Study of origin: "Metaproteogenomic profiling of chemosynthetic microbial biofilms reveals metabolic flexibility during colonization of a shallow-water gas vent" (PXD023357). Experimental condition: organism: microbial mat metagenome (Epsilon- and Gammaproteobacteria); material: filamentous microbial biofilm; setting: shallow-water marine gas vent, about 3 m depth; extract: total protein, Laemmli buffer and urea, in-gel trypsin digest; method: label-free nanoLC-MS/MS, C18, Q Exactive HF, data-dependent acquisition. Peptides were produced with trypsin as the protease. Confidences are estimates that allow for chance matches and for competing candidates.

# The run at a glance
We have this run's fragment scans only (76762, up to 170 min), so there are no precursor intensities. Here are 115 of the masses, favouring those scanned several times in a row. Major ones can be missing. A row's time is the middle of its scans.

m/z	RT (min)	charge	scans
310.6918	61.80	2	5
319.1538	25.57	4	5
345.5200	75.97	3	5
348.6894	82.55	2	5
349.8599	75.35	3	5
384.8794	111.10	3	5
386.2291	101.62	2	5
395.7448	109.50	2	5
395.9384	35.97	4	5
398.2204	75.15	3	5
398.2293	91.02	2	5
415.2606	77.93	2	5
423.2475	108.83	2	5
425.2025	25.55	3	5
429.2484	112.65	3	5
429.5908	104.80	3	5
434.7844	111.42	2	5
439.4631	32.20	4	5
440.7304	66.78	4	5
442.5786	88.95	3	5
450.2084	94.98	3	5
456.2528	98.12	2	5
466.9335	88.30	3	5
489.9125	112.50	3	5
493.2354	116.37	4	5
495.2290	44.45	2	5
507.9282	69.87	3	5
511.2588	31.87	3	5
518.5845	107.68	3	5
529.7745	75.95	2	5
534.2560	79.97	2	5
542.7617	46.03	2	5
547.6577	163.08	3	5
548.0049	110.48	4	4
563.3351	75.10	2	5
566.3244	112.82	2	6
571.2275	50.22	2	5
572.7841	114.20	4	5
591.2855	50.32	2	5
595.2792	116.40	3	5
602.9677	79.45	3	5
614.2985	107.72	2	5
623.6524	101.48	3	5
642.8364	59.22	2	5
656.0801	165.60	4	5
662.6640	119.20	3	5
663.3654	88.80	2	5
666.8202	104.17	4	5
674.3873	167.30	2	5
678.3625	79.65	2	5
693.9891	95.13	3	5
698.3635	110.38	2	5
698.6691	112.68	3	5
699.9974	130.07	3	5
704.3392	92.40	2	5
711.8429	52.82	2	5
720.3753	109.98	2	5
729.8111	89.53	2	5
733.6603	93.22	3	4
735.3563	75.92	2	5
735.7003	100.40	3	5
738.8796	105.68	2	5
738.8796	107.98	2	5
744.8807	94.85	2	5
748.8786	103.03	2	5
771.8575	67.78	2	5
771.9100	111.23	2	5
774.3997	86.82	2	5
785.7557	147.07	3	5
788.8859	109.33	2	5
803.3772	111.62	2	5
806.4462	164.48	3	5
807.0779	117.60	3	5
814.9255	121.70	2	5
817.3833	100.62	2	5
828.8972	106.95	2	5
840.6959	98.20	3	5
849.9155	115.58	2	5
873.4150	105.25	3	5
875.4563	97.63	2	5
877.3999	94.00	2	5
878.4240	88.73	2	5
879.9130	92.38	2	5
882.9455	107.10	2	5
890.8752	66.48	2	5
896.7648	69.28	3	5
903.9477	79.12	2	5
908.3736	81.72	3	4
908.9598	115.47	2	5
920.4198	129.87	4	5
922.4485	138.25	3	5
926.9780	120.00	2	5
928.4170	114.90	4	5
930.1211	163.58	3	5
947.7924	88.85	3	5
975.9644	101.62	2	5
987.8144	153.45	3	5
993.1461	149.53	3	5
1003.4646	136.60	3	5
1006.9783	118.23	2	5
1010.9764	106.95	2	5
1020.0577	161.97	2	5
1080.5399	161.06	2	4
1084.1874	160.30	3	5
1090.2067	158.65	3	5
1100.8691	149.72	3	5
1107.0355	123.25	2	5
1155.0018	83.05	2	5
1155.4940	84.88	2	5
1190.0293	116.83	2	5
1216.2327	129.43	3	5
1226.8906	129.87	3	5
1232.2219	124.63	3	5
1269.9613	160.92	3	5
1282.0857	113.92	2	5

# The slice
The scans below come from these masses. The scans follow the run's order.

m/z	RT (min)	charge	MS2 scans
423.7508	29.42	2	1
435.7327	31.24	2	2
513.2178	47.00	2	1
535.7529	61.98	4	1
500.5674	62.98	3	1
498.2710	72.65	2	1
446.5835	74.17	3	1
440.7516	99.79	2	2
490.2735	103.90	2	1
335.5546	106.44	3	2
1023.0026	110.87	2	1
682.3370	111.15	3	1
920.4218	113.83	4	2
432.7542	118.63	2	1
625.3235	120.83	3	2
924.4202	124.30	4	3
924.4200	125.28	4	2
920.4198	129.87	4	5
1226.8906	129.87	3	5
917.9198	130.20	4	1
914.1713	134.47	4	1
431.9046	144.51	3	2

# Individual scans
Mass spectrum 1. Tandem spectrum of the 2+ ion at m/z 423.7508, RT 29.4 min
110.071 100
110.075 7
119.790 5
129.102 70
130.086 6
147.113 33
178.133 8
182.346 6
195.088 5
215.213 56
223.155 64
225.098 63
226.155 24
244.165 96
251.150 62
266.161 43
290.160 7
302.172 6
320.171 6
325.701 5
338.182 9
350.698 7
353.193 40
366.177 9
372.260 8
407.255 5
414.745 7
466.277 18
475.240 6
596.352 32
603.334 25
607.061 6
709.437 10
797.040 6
First choice: HLSHKPK
Estimated probability: 0.99
Marked peaks:
110.071	imm. H
129.102	y1-H2O
130.086	y1-NH3
147.113	y1
223.155	a2
225.098	internal SH
226.155	y2-H2O
244.165	y2
251.150	b2
266.161	internal HK
302.172	b5++
320.171	b3-H2O
338.182	b3
350.698	b6++
353.193	internal SHK
372.260	y3
414.745	precursor-H2O++
466.277	internal LSHK
475.240	b4
596.352	y5
603.334	b5
709.437	y6

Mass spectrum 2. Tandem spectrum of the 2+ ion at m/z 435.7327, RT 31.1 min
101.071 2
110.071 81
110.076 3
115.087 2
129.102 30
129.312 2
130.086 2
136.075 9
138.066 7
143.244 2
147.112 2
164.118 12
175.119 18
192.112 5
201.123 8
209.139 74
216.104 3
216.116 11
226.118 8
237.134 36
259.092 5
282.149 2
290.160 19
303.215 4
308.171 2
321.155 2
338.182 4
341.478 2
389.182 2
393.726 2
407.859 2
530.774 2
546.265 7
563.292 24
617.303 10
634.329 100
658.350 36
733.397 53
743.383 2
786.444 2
First choice: HVAPQYR
Estimated probability: 0.75
Marked peaks:
101.071	imm. Q
110.071	imm. H
136.075	imm. Y
175.119	y1
209.139	a2
226.118	internal PQ
237.134	b2
282.149	y4++
290.160	b3-H2O
308.171	b3
321.155	y2-NH3
338.182	y2
389.182	internal PQY
546.265	y4-NH3
563.292	y4
617.303	y5-NH3
634.329	y5
733.397	y6

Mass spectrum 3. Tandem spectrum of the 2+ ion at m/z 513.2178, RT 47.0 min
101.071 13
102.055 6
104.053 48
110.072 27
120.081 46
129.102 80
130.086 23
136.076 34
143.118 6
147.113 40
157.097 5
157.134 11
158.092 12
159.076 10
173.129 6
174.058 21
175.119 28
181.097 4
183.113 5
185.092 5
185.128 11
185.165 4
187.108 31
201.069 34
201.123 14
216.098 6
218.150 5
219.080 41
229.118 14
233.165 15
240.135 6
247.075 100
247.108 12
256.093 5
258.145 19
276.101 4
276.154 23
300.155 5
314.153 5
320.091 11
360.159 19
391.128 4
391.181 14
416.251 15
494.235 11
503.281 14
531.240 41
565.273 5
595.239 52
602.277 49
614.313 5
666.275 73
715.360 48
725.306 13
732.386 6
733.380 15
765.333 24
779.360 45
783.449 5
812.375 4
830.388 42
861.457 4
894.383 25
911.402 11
First choice: MDLAGM[Oxidation]DEK
Estimated probability: 0.99
Marked peaks:
102.055	imm. E
104.053	imm. M
129.102	y1-H2O
130.086	y1-NH3
147.113	y1
219.080	a2
247.075	b2
258.145	y2-H2O
276.101	internal AGM[Oxidation]
276.154	y2
300.155	internal DLA
320.091	internal GM[Oxidation]D
360.159	b3
391.128	internal AGM[Oxidation]D
391.181	y3
531.240	y5-CH4SO
595.239	y5
602.277	y6-CH4SO
666.275	y6
715.360	y7-CH4SO
779.360	y7
830.388	y8-CH4SO
894.383	y8

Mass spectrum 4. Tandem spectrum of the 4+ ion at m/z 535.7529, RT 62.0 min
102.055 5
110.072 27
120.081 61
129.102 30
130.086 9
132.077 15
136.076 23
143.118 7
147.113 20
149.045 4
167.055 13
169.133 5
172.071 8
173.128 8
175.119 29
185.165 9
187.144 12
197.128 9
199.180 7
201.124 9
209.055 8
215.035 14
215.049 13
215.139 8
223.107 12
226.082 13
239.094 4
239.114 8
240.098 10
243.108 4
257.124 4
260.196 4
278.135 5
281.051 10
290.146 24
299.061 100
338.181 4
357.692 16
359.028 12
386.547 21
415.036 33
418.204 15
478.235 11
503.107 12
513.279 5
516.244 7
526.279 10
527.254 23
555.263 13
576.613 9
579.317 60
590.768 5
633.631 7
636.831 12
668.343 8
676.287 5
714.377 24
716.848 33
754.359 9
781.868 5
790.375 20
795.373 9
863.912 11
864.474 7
First choice: NQGNFFC[Carbamidomethyl]DHRPVIHNER
Estimated probability: 0.99
Marked peaks:
102.055	imm. E
110.072	imm. H
120.081	imm. F
175.119	y1
226.082	b2-NH3
243.108	b2
278.135	y4++
386.547	y9+++
418.204	y3
478.235	y11+++
527.254	y12+++
555.263	y4
579.317	y9++
636.831	y10++
668.343	y5
716.848	y11++
781.868	y12-NH3++
790.375	y12++
863.912	y13++
864.474	y7

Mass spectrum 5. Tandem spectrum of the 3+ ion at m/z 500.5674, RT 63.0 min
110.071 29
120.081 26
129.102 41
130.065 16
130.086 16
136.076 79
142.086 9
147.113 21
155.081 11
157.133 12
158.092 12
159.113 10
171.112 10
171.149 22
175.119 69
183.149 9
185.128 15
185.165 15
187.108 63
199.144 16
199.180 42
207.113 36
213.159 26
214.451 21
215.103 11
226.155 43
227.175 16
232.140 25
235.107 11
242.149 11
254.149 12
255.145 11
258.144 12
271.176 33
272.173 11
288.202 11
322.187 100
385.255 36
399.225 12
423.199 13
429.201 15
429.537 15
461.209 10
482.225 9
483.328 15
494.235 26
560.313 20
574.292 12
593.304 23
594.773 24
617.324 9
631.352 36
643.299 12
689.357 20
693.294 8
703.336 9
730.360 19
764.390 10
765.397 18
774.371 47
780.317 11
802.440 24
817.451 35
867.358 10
First choice: DVPGTGNEHVGDFR
Estimated probability: 0.99
Marked peaks:
110.071	imm. H
120.081	imm. F
158.092	y1-NH3
175.119	y1
187.108	a2
215.103	b2
254.149	internal VPG
322.187	y2
423.199	internal EHVG
429.201	y12+++
429.537	y12+++ isotope
494.235	y4
593.304	y5
594.773	y11++
643.299	y12++
730.360	y6

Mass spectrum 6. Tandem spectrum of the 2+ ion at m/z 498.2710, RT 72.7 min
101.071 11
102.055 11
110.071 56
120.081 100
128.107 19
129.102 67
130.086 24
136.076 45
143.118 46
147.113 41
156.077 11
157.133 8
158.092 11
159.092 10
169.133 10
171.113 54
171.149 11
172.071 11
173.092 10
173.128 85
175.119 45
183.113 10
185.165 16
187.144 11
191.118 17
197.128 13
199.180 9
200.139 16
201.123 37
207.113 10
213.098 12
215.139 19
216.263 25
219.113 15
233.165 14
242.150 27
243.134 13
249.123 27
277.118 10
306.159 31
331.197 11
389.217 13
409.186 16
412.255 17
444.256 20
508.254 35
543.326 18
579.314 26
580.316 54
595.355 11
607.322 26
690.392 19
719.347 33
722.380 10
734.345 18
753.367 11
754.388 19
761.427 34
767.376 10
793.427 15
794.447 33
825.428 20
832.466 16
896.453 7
First choice: VAAFVVSM[Oxidation]R
Estimated probability: 0.99
Marked peaks:
120.081	imm. F
143.118	a2
158.092	y1-NH3
171.113	b2
175.119	y1
242.150	b3
389.217	b4
409.186	y3
444.256	y4-CH4SO
508.254	y4
543.326	y5-CH4SO
607.322	y5
690.392	y6-CH4SO
754.388	y6
761.427	y7-CH4SO
825.428	y7
832.466	y8-CH4SO

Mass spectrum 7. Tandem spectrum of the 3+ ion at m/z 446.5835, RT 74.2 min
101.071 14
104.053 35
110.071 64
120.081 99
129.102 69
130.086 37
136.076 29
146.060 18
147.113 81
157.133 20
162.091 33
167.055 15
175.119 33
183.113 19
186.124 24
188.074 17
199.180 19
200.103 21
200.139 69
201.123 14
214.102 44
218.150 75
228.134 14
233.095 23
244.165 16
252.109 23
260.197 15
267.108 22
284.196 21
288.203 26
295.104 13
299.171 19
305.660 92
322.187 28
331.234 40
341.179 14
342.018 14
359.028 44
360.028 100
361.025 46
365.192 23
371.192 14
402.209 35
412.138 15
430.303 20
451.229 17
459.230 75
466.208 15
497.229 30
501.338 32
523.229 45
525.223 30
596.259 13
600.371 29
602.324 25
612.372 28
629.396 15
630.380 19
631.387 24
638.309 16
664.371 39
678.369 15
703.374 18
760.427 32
First choice: INHC[Carbamidomethyl]IAQAVLAK
Estimated probability: 0.99
Marked peaks:
101.071	imm. Q
110.071	imm. H
129.102	y1-H2O
130.086	y1-NH3
147.113	y1
200.139	a2
201.123	y2-NH3
218.150	y2
228.134	b2
284.196	internal AVL
299.171	internal QAV
331.234	y3
365.192	b3
412.138	internal NHC[Carbamidomethyl]
430.303	y4
497.229	a4
501.338	y5
525.223	b4
612.372	y6-NH3
629.396	y6
638.309	b5

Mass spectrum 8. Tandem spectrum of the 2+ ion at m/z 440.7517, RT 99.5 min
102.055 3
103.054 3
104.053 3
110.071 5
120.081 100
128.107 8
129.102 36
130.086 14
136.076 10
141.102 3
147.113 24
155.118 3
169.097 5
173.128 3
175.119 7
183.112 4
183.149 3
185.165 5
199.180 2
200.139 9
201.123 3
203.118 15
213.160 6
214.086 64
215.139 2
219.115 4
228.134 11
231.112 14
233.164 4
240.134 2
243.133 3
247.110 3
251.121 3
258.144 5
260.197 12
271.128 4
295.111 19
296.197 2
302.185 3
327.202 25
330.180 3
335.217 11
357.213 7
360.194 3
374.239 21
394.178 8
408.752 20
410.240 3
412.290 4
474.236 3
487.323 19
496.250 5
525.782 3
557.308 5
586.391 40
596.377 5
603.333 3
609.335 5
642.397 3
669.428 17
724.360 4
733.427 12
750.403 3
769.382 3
First choice: FM[Oxidation]VINIK
Estimated probability: 0.99
Marked peaks:
104.053	imm. M
120.081	imm. F
129.102	y1-H2O
130.086	y1-NH3
147.113	y1
185.165	internal VI-CO
200.139	internal IN-CO
213.160	internal VI
219.115	internal M[Oxidation]V-CO
228.134	internal IN
231.112	b2-CH4SO
247.110	internal M[Oxidation]V
260.197	y2
295.111	b2
327.202	internal VIN
330.180	b3-CH4SO
357.213	y3-NH3
360.194	internal M[Oxidation]VI
374.239	y3
394.178	b3
408.752	precursor-CH4SO++
474.236	internal M[Oxidation]VIN
487.323	y4
557.308	b5-CH4SO
586.391	y5
669.428	y6-CH4SO
733.427	y6

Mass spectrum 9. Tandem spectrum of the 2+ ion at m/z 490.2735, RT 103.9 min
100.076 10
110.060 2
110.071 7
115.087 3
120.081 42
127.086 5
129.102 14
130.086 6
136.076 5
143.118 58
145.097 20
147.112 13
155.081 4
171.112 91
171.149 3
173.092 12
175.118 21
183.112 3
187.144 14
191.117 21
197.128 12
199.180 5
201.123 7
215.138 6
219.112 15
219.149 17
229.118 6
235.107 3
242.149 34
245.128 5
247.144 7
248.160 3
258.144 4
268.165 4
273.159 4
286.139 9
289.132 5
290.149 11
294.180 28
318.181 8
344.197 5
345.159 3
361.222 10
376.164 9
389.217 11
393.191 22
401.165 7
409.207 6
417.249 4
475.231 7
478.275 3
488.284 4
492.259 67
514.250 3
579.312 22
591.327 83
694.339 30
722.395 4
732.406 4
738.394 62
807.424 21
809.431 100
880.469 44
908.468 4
Relative to scan 6, this peptide measures about 16.00 Da lighter. Recurring here: scan 6's b2, b3, b4 and y1. Shifted by that mass: scan 6's y3 to 393.191, y4 to 492.259, y5 to 591.327, y6 to 738.394, y7 to 809.431.
First choice: VAAFVVSMR
Estimated probability: 0.99
Marked peaks:
120.081	imm. F
143.118	a2
171.112	b2
175.118	y1
191.117	internal AF-CO
219.112	internal AF
219.149	internal FV-CO
242.149	b3
247.144	internal FV
289.132	y2-NH3
290.149	internal AAF
318.181	internal AFV
361.222	a4
376.164	y3-NH3
389.217	b4
393.191	y3
417.249	internal AFVV
475.231	y4-NH3
488.284	b5
492.259	y4
591.327	y5
738.394	y6
809.431	y7
880.469	y8

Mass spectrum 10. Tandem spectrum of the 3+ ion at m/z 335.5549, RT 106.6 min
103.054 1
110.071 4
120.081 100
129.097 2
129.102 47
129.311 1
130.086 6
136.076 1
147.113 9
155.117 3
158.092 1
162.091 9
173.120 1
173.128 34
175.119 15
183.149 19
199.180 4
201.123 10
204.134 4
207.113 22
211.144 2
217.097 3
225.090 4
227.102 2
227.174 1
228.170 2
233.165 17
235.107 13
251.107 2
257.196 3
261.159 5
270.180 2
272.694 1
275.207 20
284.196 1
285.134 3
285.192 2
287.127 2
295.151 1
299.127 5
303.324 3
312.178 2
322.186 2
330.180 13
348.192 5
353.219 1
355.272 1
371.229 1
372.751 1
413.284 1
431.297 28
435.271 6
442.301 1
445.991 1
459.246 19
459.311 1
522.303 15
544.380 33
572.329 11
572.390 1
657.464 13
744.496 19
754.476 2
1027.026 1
First choice: IFSLLGVKK
Estimated probability: 0.99
Marked peaks:
120.081	imm. F
129.102	y1-H2O
130.086	y1-NH3
147.113	y1
173.128	internal SL-CO
199.180	internal LL-CO
201.123	internal SL
207.113	internal FS-CO
217.097	internal FS-H2O
227.174	internal LL
228.170	internal VK
233.165	a2
235.107	internal FS
257.196	y2-H2O
261.159	b2
270.180	internal LGV
272.694	y5++
275.207	y2
284.196	internal LLG
285.192	internal GVK
330.180	b3-H2O
348.192	b3
371.229	internal SLLG
372.751	y7++
413.284	y4-H2O
431.297	y4
544.380	y5
657.464	y6
744.496	y7

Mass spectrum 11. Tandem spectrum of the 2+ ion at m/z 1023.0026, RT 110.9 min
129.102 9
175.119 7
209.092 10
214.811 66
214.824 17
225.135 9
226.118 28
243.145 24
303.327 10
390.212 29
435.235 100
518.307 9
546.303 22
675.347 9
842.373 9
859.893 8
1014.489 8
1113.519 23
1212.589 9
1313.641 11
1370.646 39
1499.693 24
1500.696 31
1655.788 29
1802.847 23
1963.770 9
First choice: NKFGVEGTVATVEYDPYR
Estimated probability: 0.99
Marked peaks:
175.119	y1
225.135	b2-H2O
226.118	b2-NH3
243.145	b2
390.212	b3
435.235	y3
518.307	a5
546.303	b5
675.347	b6
842.373	y6
1014.489	precursor-NH3++
1113.519	y9
1212.589	y10
1313.641	y11
1370.646	y12
1499.693	y13
1500.696	y13 isotope
1655.788	y15
1802.847	y16

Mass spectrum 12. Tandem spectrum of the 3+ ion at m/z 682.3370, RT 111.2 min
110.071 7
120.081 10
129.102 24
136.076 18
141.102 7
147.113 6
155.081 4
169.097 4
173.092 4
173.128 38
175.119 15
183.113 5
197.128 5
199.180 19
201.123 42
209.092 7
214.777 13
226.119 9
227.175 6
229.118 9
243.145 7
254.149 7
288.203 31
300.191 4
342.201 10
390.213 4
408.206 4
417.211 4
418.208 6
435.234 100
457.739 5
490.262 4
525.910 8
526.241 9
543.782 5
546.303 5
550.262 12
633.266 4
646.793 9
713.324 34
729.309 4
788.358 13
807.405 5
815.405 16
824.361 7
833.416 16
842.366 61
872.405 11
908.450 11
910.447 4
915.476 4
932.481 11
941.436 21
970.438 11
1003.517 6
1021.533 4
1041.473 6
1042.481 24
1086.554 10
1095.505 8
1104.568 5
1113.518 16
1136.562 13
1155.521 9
The same neutral mass as scan 11, in a different charge state and at about the same time. The peaks in common include scan 11's b2, b3, b5, y1, y3, y6 and y9.
First choice: NKFGVEGTVATVEYDPYR
Estimated probability: 0.99
Marked peaks:
120.081	imm. F
136.076	imm. Y
155.081	internal AT-H2O
173.092	internal AT
173.128	internal TV-CO
175.119	y1
183.113	internal TV-H2O
201.123	internal TV
226.119	b2-NH3
229.118	internal VE
243.145	b2
390.213	b3
408.206	b8-H2O++
417.211	b8++
418.208	y3-NH3
435.234	y3
457.739	b9-H2O++
543.782	b11-H2O++
546.303	b5
550.262	y4
713.324	y5
815.405	b8-H2O
824.361	y6-H2O
833.416	b8
842.366	y6
932.481	b9
941.436	y7
1003.517	b10
1042.481	y8
1086.554	b11-H2O
1095.505	y9-H2O
1104.568	b11
1113.518	y9

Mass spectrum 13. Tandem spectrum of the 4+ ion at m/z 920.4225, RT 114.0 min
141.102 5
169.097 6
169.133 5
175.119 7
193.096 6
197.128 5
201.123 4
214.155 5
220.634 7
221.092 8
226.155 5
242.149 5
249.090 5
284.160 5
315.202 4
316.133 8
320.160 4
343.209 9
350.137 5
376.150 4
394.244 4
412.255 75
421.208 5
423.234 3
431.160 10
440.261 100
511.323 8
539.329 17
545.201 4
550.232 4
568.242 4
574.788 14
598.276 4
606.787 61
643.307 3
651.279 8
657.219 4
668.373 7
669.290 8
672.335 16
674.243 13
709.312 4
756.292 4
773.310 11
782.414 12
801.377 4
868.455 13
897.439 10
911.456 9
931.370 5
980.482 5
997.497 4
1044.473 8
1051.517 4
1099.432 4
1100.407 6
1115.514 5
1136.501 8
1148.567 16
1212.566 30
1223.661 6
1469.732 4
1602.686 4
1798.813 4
First choice: no peptide assigned

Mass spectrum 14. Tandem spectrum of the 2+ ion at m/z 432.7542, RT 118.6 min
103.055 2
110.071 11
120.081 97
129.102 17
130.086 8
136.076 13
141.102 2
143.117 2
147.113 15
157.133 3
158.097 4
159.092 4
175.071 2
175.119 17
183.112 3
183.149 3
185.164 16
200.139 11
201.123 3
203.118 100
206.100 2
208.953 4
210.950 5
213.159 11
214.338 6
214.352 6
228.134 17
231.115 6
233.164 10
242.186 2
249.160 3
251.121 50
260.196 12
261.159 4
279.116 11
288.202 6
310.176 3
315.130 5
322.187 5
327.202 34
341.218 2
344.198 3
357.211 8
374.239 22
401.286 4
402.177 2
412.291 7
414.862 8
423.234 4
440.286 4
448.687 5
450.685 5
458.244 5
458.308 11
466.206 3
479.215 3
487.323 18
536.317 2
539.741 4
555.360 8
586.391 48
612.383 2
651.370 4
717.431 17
Against scan 8, the neutral mass is about 16.00 Da lighter. Shared peaks include scan 8's y1, y2, y3, y4 and y5. Moved by the same mass: scan 8's b2 to 279.116, y6 to 717.431.
First choice: FMVINIK
Estimated probability: 0.99
Marked peaks:
120.081	imm. F
129.102	y1-H2O
130.086	y1-NH3
147.113	y1
185.164	internal VI-CO
200.139	internal IN-CO
213.159	internal VI
228.134	internal IN
231.115	internal MV
242.186	y2-H2O
251.121	a2
260.196	y2
279.116	b2
327.202	internal VIN
341.218	internal INI
344.198	internal MVI
357.211	y3-NH3
374.239	y3
440.286	internal VINI
458.244	internal MVIN
487.323	y4
586.391	y5
717.431	y6

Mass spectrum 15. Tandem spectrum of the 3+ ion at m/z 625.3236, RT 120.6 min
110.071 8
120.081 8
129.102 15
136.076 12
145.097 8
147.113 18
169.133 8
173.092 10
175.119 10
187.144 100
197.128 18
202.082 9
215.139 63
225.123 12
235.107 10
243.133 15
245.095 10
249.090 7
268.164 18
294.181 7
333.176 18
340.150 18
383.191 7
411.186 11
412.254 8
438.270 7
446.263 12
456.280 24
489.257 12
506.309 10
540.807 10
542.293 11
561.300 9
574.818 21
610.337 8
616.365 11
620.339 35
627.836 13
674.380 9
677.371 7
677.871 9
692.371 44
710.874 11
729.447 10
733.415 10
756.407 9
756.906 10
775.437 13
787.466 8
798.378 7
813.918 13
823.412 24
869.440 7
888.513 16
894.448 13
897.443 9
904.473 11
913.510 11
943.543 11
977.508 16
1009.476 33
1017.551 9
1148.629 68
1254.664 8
First choice: MTDGTISSHDVLAVLGEK picked at isotope +1
Estimated probability: 0.90
Marked peaks:
110.071	imm. H
129.102	y1-H2O
147.113	y1
333.176	y3
446.263	y4
540.807	y10++
616.365	y6
627.836	y12++
729.447	y7
943.543	y9
1254.664	y12

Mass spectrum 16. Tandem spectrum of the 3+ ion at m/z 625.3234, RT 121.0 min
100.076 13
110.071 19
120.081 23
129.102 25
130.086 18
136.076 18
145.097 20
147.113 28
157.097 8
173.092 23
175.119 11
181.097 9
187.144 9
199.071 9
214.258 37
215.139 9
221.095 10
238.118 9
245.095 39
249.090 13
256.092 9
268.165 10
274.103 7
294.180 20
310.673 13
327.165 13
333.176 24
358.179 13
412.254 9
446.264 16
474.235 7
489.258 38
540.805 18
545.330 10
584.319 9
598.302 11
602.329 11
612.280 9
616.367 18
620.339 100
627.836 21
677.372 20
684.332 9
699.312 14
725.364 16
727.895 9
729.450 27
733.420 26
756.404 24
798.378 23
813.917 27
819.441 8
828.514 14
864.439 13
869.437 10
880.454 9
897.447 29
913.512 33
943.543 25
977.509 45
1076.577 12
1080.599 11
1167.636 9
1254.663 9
First choice: MTDGTISSHDVLAVLGEK picked at isotope +1
Estimated probability: 0.90
Marked peaks:
110.071	imm. H
129.102	y1-H2O
130.086	y1-NH3
147.113	y1
256.092	internal TDG-H2O
274.103	internal TDG
333.176	y3
446.264	y4
540.805	y10++
545.330	y5
584.319	y11++
616.367	y6
627.836	y12++
729.450	y7
828.514	y8
943.543	y9
1080.599	y10
1167.636	y11
1254.663	y12

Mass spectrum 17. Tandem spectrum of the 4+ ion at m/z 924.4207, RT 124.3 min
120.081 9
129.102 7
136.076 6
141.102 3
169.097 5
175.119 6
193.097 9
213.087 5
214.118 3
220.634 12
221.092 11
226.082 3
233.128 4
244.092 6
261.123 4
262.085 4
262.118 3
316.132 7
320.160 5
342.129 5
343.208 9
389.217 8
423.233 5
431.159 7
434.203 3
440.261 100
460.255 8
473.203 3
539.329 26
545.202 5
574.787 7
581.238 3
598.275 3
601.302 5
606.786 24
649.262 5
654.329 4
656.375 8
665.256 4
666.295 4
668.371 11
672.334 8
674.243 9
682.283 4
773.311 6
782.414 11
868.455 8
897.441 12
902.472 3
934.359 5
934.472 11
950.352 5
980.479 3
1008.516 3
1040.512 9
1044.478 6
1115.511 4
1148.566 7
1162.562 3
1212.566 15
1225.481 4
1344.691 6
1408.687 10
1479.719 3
First choice: GYVE[Methyl]MTPED[Methyl]MAFSEPDPYKAPVPAM[Oxidation]DNEVPPAR
Estimated probability: 0.25
Not ruled out: GYVEMTPE[Methyl]D[Methyl]MAFSEPDPYKAPVPAM[Oxidation]DNEVPPAR (0.25); GYVE[Methyl]MTPE[Methyl]DMAFSEPDPYKAPVPAM[Oxidation]DNEVPPAR (0.10); GYVEMTPED[Methyl]MAFSE[Methyl]PDPYKAPVPAM[Oxidation]DNEVPPAR (0.10)
The doubt is over which residue is modified.
Marked peaks for the leading candidate:
120.081	imm. F
136.076	imm. Y
141.102	internal AP-CO
169.097	internal AP
175.119	y1
193.097	a2
213.087	internal PD
220.634	y4++
221.092	b2
226.082	internal NE-H2O
233.128	internal PY-CO
244.092	internal NE
261.123	internal PY
316.132	internal PAM[Oxidation]
320.160	b3
342.129	internal EPD
343.208	y3
389.217	internal PYK
423.233	y4-NH3
431.159	internal PAM[Oxidation]D
440.261	y4
460.255	internal PYKA
473.203	internal E[Methyl]MTP
539.329	y5
545.202	internal PAM[Oxidation]DN
574.787	y11-CH4SO++
598.275	y11-NH3++
606.786	y11++
656.375	internal PYKAPV
668.371	y6
672.334	internal PDPYKA
674.243	internal PAM[Oxidation]DNE
782.414	y7
897.441	y8
902.472	y17-CH4SO++
934.472	y17++
980.479	y9-CH4SO
1008.516	y19-CH4SO++
1040.512	y19++
1044.478	y9
1115.511	y10
1148.566	y11-CH4SO
1212.566	y11
1344.691	y13-CH4SO
1408.687	y13
1479.719	y14

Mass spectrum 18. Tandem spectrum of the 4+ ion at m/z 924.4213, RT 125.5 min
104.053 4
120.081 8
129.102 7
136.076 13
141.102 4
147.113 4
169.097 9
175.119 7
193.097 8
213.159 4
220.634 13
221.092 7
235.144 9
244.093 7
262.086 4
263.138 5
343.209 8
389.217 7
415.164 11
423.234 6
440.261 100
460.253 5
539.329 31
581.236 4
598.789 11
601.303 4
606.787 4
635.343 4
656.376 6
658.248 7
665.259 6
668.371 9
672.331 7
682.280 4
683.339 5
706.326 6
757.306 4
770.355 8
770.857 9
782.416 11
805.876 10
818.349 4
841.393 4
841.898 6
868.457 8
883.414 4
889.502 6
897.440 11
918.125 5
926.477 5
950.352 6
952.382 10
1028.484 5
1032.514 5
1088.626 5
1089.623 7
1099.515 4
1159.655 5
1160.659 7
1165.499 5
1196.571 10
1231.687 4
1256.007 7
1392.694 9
First choice: no peptide assigned

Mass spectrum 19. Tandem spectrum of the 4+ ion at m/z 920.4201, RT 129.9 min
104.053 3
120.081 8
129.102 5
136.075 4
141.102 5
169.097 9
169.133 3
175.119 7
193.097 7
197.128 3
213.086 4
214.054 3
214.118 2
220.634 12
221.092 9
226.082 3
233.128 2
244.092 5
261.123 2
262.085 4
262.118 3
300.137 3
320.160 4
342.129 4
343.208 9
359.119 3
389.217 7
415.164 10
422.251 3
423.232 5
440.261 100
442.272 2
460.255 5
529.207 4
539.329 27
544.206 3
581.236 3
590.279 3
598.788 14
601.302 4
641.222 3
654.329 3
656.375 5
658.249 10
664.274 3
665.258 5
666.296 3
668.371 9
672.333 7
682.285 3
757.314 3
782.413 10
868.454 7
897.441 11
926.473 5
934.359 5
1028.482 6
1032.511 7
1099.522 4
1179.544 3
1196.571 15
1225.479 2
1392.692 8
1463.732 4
First choice: GYVEMTPEDMAFS[Formyl]EPDPYKAPVPAMDNEVPPAR
Estimated probability: 0.50
Not ruled out: GYVEMT[Formyl]PEDMAFSEPDPYKAPVPAMDNEVPPAR (0.30)
The doubt is over which residue is modified.
Marked peaks for the leading candidate:
104.053	imm. M
120.081	imm. F
136.075	imm. Y
141.102	internal AP-CO
169.097	internal AP
169.133	internal PV-CO
175.119	y1
193.097	a2
197.128	internal PV
213.086	internal PD
220.634	y4++
221.092	b2
226.082	internal NE-H2O
233.128	internal PY-CO
244.092	internal NE
261.123	internal PY
300.137	internal PAM
320.160	b3
342.129	internal PED
343.208	y3
359.119	internal DNE
389.217	internal PYK
415.164	internal PAMD
422.251	y4-H2O
423.232	y4-NH3
440.261	y4
460.255	internal PYKA
529.207	internal PAMDN
539.329	y5
544.206	internal PEDMA
590.279	y11-NH3++
598.788	y11++
656.375	internal PYKAPV
658.249	internal PAMDNE
668.371	y6
672.333	internal PDPYKA
782.413	y7
897.441	y8
926.473	y17++
1028.482	y9
1032.511	y19++
1099.522	y10
1179.544	y11-NH3
1196.571	y11
1392.692	y13
1463.732	y14

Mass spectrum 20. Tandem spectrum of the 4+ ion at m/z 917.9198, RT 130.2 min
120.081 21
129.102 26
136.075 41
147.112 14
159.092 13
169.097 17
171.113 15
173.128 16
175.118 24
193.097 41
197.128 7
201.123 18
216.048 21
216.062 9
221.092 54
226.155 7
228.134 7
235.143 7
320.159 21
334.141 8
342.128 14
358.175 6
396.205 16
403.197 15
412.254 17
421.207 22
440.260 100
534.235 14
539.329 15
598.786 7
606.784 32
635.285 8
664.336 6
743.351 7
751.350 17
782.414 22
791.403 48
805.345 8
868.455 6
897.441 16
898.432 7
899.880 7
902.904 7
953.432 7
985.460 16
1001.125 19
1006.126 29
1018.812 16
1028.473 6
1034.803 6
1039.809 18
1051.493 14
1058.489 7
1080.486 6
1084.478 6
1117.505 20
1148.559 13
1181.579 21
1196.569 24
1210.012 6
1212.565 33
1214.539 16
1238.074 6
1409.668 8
First choice: GYVEM[Oxidation]TPEDMAFSEPDPYKAPVPAMDNEVPPAR picked at isotope +2
Estimated probability: 0.25
Not ruled out: GYVEMTPEDM[Oxidation]AFSEPDPYKAPVPAMDNEVPPAR picked at isotope +2 (0.20); GYVEMTPEDMAFSEPDPYKAPVPAM[Oxidation]DNEVPPAR picked at isotope +2 (0.20); GYVEMTPEDMAFSEPDPYKAPVP[Oxidation]AMDNEVPPAR picked at isotope +2 (0.05)
The doubt is over which residue is modified.
Marked peaks for the leading candidate:
120.081	imm. F
136.075	imm. Y
175.118	y1
193.097	a2
221.092	b2
320.159	b3
342.128	internal PED
440.260	y4
539.329	y5
598.786	y11++
782.414	y7
897.441	y8
1028.473	y9
1196.569	y11

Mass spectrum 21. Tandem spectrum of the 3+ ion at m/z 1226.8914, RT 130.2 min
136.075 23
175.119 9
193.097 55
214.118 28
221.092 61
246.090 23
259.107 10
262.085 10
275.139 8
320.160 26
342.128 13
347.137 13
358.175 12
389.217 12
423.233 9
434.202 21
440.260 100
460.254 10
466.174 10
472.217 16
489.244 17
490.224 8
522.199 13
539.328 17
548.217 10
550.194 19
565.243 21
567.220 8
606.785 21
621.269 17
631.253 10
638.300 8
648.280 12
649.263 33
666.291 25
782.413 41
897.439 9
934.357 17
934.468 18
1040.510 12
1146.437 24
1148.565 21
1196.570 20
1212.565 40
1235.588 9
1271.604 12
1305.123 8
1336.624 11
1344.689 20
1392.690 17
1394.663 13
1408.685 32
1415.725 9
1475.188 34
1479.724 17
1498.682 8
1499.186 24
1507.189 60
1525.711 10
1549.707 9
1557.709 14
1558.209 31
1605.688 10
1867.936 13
First choice: GYVEMTPEDMAFS[Formyl]EPDPYKAPVPAMDNEVPPAR
Estimated probability: 0.15
Not ruled out: GYVEMT[Formyl]PEDMAFSEPDPYKAPVPAMDNEVPPAR (0.15)
The doubt is over which residue is modified.
Marked peaks for the leading candidate:
136.075	imm. Y
175.119	y1
193.097	a2
221.092	b2
320.160	b3
342.128	internal PED
389.217	internal PYK
423.233	y4-NH3
440.260	y4
460.254	internal PYKA
539.328	y5
782.413	y7
897.439	y8
1196.570	y11
1392.690	y13

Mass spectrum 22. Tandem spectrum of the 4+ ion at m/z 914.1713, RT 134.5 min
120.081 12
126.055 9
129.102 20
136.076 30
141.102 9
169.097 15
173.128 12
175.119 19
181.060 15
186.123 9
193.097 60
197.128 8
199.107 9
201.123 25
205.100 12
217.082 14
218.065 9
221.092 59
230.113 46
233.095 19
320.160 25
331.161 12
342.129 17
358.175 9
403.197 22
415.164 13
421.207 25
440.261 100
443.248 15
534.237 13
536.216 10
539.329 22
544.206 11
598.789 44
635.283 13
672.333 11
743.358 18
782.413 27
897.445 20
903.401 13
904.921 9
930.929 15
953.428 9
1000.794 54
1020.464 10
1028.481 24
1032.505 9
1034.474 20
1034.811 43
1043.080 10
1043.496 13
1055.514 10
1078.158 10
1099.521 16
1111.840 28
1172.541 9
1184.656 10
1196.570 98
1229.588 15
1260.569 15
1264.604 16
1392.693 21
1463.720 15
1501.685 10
First choice: GYVEMTPEDMAFSEPDPYKAPVPAMDNEVPPAR picked at isotope +3
Estimated probability: 0.90
Marked peaks:
120.081	imm. F
136.076	imm. Y
141.102	internal AP-CO
169.097	internal AP
175.119	y1
193.097	a2
197.128	internal PV
199.107	internal TP
205.100	internal MT-CO
217.082	internal SE
221.092	b2
233.095	internal MT
320.160	b3
342.129	internal PED
415.164	internal PAMD
440.261	y4
539.329	y5
544.206	internal PEDMA
598.789	y11++
672.333	internal PDPYKA
782.413	y7
897.445	y8
1028.481	y9
1032.505	y19++
1099.521	y10
1196.570	y11
1392.693	y13
1463.720	y14

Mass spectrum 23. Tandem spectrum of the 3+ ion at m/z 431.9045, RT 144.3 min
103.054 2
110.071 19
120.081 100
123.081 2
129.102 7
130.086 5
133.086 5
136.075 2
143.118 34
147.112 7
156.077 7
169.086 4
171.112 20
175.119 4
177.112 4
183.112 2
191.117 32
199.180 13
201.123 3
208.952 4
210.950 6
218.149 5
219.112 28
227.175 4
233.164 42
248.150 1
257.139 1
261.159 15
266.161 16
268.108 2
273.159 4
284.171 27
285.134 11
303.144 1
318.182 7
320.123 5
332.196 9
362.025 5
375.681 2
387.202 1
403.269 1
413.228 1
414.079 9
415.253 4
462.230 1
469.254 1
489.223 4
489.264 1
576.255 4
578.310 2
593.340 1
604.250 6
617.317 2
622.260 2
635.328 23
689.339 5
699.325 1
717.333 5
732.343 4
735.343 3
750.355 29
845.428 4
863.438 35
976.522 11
First choice: VAFLLDGFFHK
Estimated probability: 0.99
Marked peaks:
110.071	imm. H
120.081	imm. F
129.102	y1-H2O
130.086	y1-NH3
143.118	a2
147.112	y1
171.112	b2
191.117	internal AF-CO
199.180	internal LL-CO
219.112	internal AF
227.175	internal LL
233.164	internal FL-CO
257.139	internal FH-CO
261.159	internal FL
266.161	y2-H2O
284.171	y2
285.134	internal FH
318.182	b3
320.123	internal DGF
332.196	internal AFL
375.681	y6++
413.228	y3-H2O
489.223	internal GFFH
578.310	y4
635.328	y5
732.343	y6-H2O
750.355	y6
845.428	y7-H2O
863.438	y7
976.522	y8

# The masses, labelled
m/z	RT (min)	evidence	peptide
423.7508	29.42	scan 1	HLSHKPK
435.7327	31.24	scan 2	HVAPQYR (uncertain)
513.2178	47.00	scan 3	MDLAGM[Oxidation]DEK
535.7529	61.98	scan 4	NQGNFFC[Carbamidomethyl]DHRPVIHNER
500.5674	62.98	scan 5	DVPGTGNEHVGDFR
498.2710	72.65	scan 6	VAAFVVSM[Oxidation]R
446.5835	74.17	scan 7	INHC[Carbamidomethyl]IAQAVLAK
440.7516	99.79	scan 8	FM[Oxidation]VINIK
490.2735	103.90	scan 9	VAAFVVSMR
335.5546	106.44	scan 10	IFSLLGVKK
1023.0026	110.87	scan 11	NKFGVEGTVATVEYDPYR
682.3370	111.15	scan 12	NKFGVEGTVATVEYDPYR
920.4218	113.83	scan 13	unknown
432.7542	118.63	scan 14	FMVINIK
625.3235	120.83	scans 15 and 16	MTDGTISSHDVLAVLGEK picked at isotope +1
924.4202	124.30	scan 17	GYVE[Methyl]MTPED[Methyl]MAFSEPDPYKAPVPAM[Oxidation]DNEVPPAR (only a guess)
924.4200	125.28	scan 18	unknown
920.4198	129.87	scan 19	GYVEMTPEDMAFS[Formyl]EPDPYKAPVPAMDNEVPPAR (uncertain)
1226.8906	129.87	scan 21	GYVEMTPEDMAFS[Formyl]EPDPYKAPVPAMDNEVPPAR (only a guess)
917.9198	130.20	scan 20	GYVEM[Oxidation]TPEDMAFSEPDPYKAPVPAMDNEVPPAR picked at isotope +2 (only a guess)
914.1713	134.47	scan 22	GYVEMTPEDMAFSEPDPYKAPVPAMDNEVPPAR picked at isotope +3
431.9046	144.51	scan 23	VAFLLDGFFHK